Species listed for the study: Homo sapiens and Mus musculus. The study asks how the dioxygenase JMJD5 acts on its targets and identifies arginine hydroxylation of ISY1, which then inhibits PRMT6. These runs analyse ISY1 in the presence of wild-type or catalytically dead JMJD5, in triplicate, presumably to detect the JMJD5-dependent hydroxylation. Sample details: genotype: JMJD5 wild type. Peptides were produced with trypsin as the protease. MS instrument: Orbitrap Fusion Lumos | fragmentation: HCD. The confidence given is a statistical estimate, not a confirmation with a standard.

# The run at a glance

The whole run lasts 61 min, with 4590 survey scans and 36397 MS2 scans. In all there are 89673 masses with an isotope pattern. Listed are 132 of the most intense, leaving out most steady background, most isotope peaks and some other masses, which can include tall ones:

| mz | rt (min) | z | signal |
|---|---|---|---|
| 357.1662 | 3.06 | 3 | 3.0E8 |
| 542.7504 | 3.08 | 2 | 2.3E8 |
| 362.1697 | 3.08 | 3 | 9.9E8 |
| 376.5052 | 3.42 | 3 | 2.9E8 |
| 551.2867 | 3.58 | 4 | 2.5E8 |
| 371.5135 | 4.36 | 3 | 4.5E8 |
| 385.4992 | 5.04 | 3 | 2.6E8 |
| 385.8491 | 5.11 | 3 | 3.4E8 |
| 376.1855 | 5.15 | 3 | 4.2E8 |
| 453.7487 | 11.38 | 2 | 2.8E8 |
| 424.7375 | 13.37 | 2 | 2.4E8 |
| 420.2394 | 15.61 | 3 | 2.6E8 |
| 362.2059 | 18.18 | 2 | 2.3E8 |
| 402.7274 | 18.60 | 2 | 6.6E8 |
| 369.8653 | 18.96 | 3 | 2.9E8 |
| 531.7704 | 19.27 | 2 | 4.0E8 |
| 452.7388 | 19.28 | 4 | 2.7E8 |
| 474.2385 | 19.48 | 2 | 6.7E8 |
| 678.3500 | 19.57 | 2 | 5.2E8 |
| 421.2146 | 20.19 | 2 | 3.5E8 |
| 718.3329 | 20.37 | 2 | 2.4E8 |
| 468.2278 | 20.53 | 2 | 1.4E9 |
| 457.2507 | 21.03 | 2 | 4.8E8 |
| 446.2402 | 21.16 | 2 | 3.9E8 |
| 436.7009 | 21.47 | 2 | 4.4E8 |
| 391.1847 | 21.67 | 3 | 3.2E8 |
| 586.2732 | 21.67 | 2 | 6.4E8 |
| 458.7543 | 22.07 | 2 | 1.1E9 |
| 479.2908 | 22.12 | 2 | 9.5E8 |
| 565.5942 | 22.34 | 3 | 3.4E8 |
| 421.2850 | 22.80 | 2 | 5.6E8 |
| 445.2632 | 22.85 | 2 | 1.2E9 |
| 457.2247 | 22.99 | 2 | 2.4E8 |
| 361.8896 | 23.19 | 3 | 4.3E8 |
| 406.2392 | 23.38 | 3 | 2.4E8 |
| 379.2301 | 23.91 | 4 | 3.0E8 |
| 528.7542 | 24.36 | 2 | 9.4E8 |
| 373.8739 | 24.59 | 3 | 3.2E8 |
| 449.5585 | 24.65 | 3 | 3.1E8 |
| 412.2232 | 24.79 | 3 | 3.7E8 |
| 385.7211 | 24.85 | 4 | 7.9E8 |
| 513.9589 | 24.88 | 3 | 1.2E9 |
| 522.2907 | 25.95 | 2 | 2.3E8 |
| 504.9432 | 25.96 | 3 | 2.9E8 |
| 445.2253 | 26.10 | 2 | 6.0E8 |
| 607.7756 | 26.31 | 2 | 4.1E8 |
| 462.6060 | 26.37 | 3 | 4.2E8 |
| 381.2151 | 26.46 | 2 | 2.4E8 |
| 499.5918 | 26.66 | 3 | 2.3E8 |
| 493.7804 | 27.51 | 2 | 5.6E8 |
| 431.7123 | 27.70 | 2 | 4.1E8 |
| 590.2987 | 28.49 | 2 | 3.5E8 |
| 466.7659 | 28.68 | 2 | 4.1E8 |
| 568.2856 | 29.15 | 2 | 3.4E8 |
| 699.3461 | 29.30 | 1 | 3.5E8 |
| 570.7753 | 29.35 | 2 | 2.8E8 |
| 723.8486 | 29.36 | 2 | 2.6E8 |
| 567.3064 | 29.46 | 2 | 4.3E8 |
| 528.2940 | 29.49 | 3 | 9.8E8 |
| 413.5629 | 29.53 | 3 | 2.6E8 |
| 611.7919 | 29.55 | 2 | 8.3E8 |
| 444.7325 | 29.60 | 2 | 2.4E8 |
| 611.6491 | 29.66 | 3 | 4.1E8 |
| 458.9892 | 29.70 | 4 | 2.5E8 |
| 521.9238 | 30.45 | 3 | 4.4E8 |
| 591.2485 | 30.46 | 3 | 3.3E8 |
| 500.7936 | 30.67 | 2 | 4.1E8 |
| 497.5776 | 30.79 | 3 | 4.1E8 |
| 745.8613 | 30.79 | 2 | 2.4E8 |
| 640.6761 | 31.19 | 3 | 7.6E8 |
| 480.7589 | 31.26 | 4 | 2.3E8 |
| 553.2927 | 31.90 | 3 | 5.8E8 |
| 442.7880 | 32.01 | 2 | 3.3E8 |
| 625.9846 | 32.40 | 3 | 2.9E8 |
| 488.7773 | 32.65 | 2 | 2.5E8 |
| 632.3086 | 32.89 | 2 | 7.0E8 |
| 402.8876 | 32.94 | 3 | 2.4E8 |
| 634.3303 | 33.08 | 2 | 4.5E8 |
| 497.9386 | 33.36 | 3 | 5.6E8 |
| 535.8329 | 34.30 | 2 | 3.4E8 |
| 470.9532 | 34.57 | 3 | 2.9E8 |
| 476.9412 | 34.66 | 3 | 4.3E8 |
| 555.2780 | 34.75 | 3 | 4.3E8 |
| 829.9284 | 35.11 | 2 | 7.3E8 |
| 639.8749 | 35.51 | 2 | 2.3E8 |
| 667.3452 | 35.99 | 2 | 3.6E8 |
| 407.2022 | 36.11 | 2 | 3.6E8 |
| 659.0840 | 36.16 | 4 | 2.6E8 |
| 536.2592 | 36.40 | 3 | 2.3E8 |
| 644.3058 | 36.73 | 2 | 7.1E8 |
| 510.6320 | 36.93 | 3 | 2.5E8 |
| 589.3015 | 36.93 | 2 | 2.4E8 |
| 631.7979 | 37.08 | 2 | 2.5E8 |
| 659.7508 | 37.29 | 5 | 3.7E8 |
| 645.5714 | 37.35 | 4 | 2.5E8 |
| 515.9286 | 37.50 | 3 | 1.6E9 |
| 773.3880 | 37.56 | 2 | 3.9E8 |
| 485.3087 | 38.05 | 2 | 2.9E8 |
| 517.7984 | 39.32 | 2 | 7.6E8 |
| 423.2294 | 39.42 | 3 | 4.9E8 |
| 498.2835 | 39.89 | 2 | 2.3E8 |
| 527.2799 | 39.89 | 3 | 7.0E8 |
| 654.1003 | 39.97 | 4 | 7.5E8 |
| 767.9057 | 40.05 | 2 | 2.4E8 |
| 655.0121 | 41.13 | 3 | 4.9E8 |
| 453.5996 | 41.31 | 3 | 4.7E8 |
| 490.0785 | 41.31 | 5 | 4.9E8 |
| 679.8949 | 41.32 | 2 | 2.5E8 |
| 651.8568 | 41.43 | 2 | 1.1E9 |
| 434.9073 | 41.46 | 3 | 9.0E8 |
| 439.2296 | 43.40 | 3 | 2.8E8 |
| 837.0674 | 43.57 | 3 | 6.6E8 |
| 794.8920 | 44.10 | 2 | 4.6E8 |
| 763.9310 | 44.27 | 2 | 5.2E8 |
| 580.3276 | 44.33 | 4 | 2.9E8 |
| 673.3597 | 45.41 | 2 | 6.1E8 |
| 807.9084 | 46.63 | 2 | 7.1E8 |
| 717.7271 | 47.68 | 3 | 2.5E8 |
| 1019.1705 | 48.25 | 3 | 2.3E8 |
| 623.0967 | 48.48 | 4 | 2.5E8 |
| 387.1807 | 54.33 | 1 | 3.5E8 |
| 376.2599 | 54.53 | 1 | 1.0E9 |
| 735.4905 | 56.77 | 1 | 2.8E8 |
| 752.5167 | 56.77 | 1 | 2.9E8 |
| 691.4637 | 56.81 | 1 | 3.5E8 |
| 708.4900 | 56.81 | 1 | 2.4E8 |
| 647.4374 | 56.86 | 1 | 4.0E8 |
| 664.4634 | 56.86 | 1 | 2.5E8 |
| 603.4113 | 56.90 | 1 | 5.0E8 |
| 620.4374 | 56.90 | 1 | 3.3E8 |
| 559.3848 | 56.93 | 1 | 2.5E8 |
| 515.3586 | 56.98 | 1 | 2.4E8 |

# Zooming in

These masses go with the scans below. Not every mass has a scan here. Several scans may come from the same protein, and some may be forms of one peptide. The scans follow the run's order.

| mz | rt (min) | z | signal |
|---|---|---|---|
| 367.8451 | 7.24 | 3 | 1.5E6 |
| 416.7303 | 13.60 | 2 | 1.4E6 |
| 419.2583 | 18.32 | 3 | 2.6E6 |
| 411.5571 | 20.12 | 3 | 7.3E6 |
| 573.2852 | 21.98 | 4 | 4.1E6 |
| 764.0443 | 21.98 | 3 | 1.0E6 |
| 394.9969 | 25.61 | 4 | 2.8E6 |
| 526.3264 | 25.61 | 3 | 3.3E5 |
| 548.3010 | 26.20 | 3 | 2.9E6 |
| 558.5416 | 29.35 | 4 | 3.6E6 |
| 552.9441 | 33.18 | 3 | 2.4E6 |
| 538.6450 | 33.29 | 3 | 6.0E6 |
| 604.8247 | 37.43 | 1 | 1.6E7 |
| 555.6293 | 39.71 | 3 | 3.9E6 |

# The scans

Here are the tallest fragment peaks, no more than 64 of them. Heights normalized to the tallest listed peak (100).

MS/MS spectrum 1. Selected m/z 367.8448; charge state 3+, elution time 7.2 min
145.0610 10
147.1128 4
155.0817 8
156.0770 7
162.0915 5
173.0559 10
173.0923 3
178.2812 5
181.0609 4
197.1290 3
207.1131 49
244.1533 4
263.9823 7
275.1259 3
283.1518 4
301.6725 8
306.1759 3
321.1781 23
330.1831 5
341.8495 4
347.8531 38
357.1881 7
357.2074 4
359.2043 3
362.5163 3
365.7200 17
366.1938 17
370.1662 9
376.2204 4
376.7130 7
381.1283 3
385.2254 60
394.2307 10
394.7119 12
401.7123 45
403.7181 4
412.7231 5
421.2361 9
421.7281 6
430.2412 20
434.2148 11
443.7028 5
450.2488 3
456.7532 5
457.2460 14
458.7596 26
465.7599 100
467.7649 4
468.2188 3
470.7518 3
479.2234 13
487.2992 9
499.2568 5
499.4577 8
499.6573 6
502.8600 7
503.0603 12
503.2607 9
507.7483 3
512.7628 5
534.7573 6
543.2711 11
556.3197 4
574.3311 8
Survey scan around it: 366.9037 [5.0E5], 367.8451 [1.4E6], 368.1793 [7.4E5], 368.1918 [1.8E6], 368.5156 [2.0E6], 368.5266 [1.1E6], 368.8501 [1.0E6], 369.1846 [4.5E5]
Match: unassigned

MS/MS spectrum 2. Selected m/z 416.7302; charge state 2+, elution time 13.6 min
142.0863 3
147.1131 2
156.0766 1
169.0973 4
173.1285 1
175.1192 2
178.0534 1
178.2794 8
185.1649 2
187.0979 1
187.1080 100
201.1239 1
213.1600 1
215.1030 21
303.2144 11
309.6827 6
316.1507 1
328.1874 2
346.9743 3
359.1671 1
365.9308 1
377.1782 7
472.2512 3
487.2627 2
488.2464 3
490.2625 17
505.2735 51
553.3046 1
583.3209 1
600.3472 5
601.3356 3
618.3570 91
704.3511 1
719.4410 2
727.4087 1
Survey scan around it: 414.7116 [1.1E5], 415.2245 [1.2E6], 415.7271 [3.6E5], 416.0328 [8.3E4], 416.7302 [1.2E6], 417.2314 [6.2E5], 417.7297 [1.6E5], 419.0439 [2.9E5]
Match: DVLSDRK
Probability: 0.45
Other contenders: another sequence or form 0.55
Fragment assignments:
187.1080  a2
618.3570  y5
505.2735  y4
215.1030  b2
303.2144  y2
309.6827  y5^2+
600.3472  y5-18
472.2512  LSDR internal
601.3356  y5-17
488.2464  y4-17
185.1649  VL-28 internal
487.2627  y4-18
328.1874  b3
147.1131  y1
316.1507  LSD internal
201.1239  LS internal
173.1285  LS-28 internal
213.1600  VL internal
359.1671  SDR internal

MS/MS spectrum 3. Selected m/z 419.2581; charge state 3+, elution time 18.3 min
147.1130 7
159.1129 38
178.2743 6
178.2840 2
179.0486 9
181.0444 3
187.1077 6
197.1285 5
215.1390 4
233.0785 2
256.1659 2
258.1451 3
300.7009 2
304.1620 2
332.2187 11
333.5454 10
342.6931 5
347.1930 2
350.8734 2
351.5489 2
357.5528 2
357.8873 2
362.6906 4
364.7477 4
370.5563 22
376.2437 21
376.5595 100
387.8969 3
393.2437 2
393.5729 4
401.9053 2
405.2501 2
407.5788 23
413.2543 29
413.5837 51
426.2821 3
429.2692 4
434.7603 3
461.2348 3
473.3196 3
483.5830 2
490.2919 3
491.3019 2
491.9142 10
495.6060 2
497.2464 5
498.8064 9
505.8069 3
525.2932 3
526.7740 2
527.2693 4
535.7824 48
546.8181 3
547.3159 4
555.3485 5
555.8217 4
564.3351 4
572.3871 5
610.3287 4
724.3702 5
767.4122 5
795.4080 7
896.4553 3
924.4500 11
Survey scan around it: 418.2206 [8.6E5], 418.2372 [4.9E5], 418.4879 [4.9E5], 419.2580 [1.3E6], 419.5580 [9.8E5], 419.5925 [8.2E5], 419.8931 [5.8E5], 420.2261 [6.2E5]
Match: ELRERVLRGK
Probability: 0.99
Fragment assignments:
413.5837  p-17^3+
413.2543  p-18^3+
376.2437  y9^3+
498.8064  y8-17^2+
147.1130  y1
187.1077  y2-17
342.6931  b5^2+
572.3871  y5
555.3485  y9-17^2+
364.7477  y6^2+
215.1390  a2
429.2692  y7^2+
547.3159  b9-17^2+ M+1
473.3196  y4
546.8181  b9-17^2+
426.2821  VLRG internal

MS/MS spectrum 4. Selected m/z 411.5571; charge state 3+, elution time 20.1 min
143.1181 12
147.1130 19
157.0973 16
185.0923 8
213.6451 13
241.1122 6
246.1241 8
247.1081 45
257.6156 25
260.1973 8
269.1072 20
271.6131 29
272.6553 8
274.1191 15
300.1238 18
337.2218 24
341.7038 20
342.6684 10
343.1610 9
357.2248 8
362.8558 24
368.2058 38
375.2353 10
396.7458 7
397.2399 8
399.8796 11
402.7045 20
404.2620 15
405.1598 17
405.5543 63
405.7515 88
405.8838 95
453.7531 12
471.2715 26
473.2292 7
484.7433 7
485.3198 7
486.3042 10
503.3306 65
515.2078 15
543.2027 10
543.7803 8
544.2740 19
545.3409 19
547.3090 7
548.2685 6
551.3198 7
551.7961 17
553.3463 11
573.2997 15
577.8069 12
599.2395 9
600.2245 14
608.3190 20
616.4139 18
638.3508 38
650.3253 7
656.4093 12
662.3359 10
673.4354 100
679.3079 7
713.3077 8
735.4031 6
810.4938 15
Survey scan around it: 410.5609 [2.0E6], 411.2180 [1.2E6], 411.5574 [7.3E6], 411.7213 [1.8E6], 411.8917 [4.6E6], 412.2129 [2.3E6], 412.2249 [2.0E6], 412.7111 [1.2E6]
Match: QYMHGIVRTK
Probability: 0.99
Fragment assignments:
673.4354  y6
405.8838  p-17^3+
405.7515  y7^2+
503.3306  y4
405.5543  p-18^3+
271.6131  b4-18^2+
471.2715  y8^2+
337.2218  y6^2+
269.1072  MH internal
147.1130  y1
616.4139  y5
300.1238  b5-18^2+
405.1598  b3-18
404.2620  y3
810.4938  y7
274.1191  b2-18
600.2245  b5-17
656.4093  y6-17
486.3042  y4-17
543.2027  b4-17
599.2395  b5-18
357.2248  VRT internal
543.7803  b9^2+
713.3077  b6-17
397.2399  y7-17^2+
485.3198  y4-18
396.7458  y7-18^2+
484.7433  b8-17^2+
241.1122  MH-28 internal

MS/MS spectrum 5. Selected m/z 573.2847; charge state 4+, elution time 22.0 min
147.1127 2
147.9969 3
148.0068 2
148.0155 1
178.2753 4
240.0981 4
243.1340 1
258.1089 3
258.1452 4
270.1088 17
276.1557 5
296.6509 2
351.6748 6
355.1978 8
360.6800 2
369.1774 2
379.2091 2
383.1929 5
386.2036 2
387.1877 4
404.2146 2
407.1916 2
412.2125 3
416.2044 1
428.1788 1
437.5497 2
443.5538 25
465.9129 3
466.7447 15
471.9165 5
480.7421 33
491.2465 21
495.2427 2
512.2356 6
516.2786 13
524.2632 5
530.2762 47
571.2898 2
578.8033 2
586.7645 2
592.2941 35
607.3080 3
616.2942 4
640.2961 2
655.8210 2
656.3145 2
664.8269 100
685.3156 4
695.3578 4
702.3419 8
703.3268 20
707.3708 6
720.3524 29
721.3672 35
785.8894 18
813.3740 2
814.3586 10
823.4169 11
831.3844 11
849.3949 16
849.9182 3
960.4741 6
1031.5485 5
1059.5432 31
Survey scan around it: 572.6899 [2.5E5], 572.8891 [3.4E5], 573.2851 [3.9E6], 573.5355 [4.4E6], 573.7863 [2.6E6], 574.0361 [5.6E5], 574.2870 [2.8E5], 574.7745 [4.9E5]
Match: SNRHSIQHVPGDIEQTSQEK
Probability: 0.99
Fragment assignments:
664.8269  b12^2+
530.2762  b9^2+
592.2941  y5
721.3672  b13^2+
480.7421  b8^2+
1059.5432  b9
720.3524  y6
443.5538  b12^3+
491.2465  y4
703.3268  y6-17
785.8894  b14^2+
270.1088  PGD internal
849.3949  y7
831.3844  y7-18
823.4169  b7
702.3419  y6-18
351.6748  y6-18^2+
960.4741  b8
512.2356  PGDIE internal
383.1929  PGDI internal
1031.5485  a9
524.2632  b14^3+
276.1557  y2
240.0981  EQ-18 internal
695.3578  b6
387.1877  y3-17
616.2942  y11^2+
258.1452  y2-18
258.1089  EQ internal
607.3080  b11^2+
849.9182  b15^2+
412.2125  b7^2+
147.1127  y1
404.2146  y3
369.1774  VPGD internal
386.2036  b10^3+
360.6800  y6^2+
578.8033  b10^2+
655.8210  b12-18^2+
296.6509  y5^2+
656.3145  b12-17^2+
379.2091  IQH internal
495.2427  b4
640.2961  PGDIEQ internal
243.1340  IE internal

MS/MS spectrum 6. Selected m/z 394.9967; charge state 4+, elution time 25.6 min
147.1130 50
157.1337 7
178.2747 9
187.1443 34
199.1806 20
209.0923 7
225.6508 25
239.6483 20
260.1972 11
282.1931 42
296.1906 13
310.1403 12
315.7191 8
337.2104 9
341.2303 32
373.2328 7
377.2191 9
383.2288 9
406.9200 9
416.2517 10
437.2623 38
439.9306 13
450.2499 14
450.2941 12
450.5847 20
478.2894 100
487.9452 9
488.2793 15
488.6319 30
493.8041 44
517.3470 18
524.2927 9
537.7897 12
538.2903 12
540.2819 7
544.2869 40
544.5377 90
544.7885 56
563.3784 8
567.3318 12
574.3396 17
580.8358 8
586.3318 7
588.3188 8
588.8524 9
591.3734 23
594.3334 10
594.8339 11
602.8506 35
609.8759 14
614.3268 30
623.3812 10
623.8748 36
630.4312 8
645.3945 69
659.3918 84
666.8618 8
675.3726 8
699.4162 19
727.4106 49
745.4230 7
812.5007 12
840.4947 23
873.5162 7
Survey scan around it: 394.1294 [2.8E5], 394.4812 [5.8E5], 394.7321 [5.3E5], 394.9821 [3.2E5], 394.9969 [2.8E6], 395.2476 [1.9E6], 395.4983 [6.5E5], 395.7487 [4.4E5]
Match: LARHILTGREVAIK
Probability: 0.99
Fragment assignments:
478.2894  b4
659.3918  b12^2+
147.1130  y1
493.8041  y9^2+
437.2623  y8^2+
623.8748  b11^2+
341.2303  b3
488.6319  y13^3+
591.3734  b5
239.6483  b4^2+
574.3396  b10^2+
609.8759  y11-18^2+
439.9306  b12^3+
296.1906  b5^2+
450.2941  a4
260.1972  y2
416.2517  b11^3+
383.2288  b10^3+
563.3784  a5
873.5162  y8
157.1337  a2

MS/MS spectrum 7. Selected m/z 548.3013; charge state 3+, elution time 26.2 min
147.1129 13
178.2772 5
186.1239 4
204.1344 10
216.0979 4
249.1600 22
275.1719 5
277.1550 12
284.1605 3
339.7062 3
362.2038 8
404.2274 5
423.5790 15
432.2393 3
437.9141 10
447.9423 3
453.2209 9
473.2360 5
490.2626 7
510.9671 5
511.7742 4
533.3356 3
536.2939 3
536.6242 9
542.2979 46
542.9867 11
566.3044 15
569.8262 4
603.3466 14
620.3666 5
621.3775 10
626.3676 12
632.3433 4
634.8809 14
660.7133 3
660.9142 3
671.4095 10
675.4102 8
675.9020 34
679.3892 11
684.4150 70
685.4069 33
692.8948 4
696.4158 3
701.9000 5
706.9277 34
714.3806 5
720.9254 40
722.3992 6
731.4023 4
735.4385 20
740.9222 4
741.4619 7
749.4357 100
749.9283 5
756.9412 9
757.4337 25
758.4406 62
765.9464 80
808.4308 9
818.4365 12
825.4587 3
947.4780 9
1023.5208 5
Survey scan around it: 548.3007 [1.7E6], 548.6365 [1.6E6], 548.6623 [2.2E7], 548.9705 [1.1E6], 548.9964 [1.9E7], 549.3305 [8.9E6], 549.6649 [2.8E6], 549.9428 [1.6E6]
Match: QANRLLESQLQSQK
Probability: 0.99
Fragment assignments:
542.2979  p-18^3+
566.3044  b5-17
603.3466  y5
147.1129  y1
818.4365  y7
679.3892  b6-17
947.4780  y8
453.2209  b4-17
808.4308  b7-17
362.2038  y3
490.2626  y4
722.3992  y12^2+
275.1719  y2
473.2360  y4-17
714.3806  y6-17
1023.5208  b9-17
404.2274  b7-18^2+
511.7742  b9-18^2+
731.4023  y6
632.3433  b11-18^2+
825.4587  b7
696.4158  b6
339.7062  b6-18^2+

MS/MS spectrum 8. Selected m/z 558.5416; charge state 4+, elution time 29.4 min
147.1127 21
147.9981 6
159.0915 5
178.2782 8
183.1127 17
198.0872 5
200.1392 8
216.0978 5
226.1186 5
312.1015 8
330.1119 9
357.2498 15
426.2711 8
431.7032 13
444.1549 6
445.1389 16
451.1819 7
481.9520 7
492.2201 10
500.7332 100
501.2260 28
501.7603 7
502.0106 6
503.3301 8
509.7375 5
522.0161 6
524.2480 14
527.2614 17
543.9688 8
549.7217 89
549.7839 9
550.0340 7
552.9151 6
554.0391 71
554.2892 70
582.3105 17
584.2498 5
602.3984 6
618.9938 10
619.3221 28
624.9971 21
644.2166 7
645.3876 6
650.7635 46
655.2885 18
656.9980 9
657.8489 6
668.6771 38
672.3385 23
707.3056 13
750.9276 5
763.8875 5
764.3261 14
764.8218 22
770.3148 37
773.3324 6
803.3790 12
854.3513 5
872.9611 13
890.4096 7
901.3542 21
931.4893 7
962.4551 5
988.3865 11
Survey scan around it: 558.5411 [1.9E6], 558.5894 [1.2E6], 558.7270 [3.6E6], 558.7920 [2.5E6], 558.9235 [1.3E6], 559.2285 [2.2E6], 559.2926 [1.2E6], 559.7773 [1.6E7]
Match: QVMQDELDRKEEQVLRSK
Probability: 0.90
Fragment assignments:
554.0391  p-18^4+
554.2892  p-17^4+
668.6771  y16^3+
624.9971  y15^3+
147.1127  y1
582.3105  y14^3+
872.9611  y14^2+
503.3301  y4
543.9688  y13^3+
200.1392  a2
501.7603  y16^4+
602.3984  y5
502.0106  y16^4+ M+1
750.9276  y12^2+
584.2498  b5-18

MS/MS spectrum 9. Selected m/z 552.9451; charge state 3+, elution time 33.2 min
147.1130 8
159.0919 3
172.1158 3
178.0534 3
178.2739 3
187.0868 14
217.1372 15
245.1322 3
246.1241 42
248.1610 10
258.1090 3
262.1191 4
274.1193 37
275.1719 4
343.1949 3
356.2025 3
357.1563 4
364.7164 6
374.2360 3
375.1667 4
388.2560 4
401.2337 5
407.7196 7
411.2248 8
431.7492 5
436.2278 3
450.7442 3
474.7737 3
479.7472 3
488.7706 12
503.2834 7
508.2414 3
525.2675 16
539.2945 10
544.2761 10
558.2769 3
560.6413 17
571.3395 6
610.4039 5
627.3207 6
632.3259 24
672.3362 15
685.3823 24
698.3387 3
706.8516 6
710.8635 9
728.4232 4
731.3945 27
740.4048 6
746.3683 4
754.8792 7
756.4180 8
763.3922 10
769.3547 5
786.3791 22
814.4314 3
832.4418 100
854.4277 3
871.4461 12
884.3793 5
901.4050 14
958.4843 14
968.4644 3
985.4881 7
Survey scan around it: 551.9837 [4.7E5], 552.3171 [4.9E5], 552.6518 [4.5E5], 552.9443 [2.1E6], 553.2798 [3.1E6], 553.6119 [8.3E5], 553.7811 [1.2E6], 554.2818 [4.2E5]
Match: MLRLGNADNFNYTK
Probability: 0.99
Fragment assignments:
685.3823  b6
786.3791  y6
525.2675  y4
672.3362  y5
217.1372  a2
901.4050  y7
871.4461  b8
248.1610  y2
763.3922  y13^2+
147.1130  y1
756.4180  b7
411.2248  y3
985.4881  b9
754.8792  y13-17^2+
706.8516  y12^2+
571.3395  b5
884.3793  y7-17
401.2337  b3
769.3547  y6-17
728.4232  a7
436.2278  b8^2+
343.1949  b6^2+
854.4277  b8-17
508.2414  y4-17
698.3387  y12-17^2+
245.1322  b2
968.4644  b9-17
Looks chimeric with: SWTVEDLQK (2+), giving b2 274.1193, y2 275.1719, b3 375.1667, y3 388.2560, y4 503.2834, y5 632.3259, y6 731.3945, y7 832.4418

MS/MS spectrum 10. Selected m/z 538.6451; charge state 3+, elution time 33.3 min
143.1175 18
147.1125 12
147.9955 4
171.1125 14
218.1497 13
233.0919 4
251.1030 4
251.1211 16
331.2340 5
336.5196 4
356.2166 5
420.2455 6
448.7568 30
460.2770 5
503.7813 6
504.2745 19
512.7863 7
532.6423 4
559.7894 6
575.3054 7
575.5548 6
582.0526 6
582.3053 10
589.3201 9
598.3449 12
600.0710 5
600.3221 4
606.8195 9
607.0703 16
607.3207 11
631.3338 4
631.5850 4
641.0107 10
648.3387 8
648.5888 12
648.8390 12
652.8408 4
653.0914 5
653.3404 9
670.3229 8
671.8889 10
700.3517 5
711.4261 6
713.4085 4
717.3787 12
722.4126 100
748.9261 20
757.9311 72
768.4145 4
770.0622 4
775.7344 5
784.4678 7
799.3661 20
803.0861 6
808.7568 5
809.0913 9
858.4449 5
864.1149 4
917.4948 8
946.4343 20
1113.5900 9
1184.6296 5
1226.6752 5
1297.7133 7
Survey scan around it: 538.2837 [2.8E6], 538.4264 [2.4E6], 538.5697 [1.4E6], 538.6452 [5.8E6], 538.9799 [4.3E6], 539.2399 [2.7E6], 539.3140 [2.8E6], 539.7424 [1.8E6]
Match: VATGRVLSLQEEIAK
Probability: 0.99
Fragment assignments:
722.4126  y13^2+
757.9311  y14^2+
748.9261  y14-18^2+
143.1175  a2
171.1125  b2
218.1497  y2
147.1125  y1
717.3787  y6
671.8889  y12^2+
589.3201  y5
917.4948  y8
784.4678  b8
700.3517  y6-17
331.2340  y3
460.2770  y4
713.4085  y13-18^2+
532.6423  p-18^3+

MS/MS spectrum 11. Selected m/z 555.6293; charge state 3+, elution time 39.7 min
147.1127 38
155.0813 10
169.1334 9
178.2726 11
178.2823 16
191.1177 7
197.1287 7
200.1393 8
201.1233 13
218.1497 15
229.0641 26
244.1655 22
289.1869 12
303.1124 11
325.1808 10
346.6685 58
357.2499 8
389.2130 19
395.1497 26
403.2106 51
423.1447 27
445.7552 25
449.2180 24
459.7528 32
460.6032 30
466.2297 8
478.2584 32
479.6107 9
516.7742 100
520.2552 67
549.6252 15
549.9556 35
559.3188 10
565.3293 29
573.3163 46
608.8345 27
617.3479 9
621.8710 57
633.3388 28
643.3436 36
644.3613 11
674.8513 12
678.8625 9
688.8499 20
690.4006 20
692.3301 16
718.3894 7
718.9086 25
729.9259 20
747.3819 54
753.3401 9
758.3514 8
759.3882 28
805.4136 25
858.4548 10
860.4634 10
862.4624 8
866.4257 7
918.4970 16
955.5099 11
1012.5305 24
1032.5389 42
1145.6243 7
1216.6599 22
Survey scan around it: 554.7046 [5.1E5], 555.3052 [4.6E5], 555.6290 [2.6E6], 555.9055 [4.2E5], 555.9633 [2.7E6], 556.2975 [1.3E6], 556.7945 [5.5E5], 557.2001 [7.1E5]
Match: MN[Ammonia-loss]GHLRLLNIAC[Carbamidomethyl]AAK
Probability: 0.75
Other contenders: another sequence or form 0.25
Fragment assignments:
516.7742  b9^2+
520.2552  y5
346.6685  b6^2+
621.8710  y11^2+
747.3819  y7
403.2106  b7^2+
573.3163  b10^2+
1032.5389  b9
147.1127  y1
549.9556  p-17^3+
459.7528  b8^2+
460.6032  y12^3+
565.3293  y10^2+
633.3388  y6
423.1447  b4
608.8345  b11^2+
229.0641  b2
395.1497  a4
718.9086  y13^2+
805.4136  b7
449.2180  y4
1216.6599  b11
690.4006  y12^2+
688.8499  b12^2+
692.3301  b6
918.4970  b8
218.1497  y2
549.6252  p-18^3+
201.1233  y2-17
289.1869  y3
303.1124  AC[Carbamidomethyl]A internal
860.4634  y8
479.6107  y13^3+
200.1393  y2-18
1145.6243  b10

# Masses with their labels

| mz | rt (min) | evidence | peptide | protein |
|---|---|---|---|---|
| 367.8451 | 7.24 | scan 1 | not assigned | - |
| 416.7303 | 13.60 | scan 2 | DVLSDRK (only a guess) | MYO5A, if the peptide is right |
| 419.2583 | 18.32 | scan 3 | ELRERVLRGK | MARK3 (or a close relative) |
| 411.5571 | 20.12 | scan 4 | QYMHGIVRTK | RAPGEF6 |
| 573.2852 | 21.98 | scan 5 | SNRHSIQHVPGDIEQTSQEK | RAPGEF6 |
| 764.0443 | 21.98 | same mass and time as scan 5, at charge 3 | SNRHSIQHVPGDIEQTSQEK | RAPGEF6 |
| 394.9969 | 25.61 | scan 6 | LARHILTGREVAIK | MARK3 (or a close relative) |
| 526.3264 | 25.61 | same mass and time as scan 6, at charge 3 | LARHILTGREVAIK | MARK3 (or a close relative) |
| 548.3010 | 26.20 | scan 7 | QANRLLESQLQSQK | MYO5A |
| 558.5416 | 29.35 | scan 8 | QVMQDELDRKEEQVLRSK | MYO5A |
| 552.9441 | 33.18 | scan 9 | MLRLGNADNFNYTK | MYO5A |
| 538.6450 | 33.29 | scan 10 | VATGRVLSLQEEIAK | MYO5A |
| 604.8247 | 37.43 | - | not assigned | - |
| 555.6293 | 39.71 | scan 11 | MN[Ammonia-loss]GHLRLLNIAC[Carbamidomethyl]AAK (uncertain) | RAPGEF6, if the peptide is right |

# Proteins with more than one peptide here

- Scans 3 and 6: 2 peptides of MAP/microtubule affinity-regulating kinase 3 (MARK3, P27448). These scans cover residues 72-85 and 260-269 of its 753 residues. Each could also come from a close relative.
- Scans 4 and 5: 2 peptides of Rap guanine nucleotide exchange factor 6 (RAPGEF6, Q8TEU7). These scans cover residues 353-362 and 640-659 of its 1601 residues. Scan 11 may belong here too.
- Scans 7, 8, 9 and 10: 4 peptides of Unconventional myosin-Va (MYO5A, Q9Y4I1). These scans cover residues 276-289, 980-994, 1170-1187 and 1344-1357 of its 1855 residues. Scan 2 may belong here too.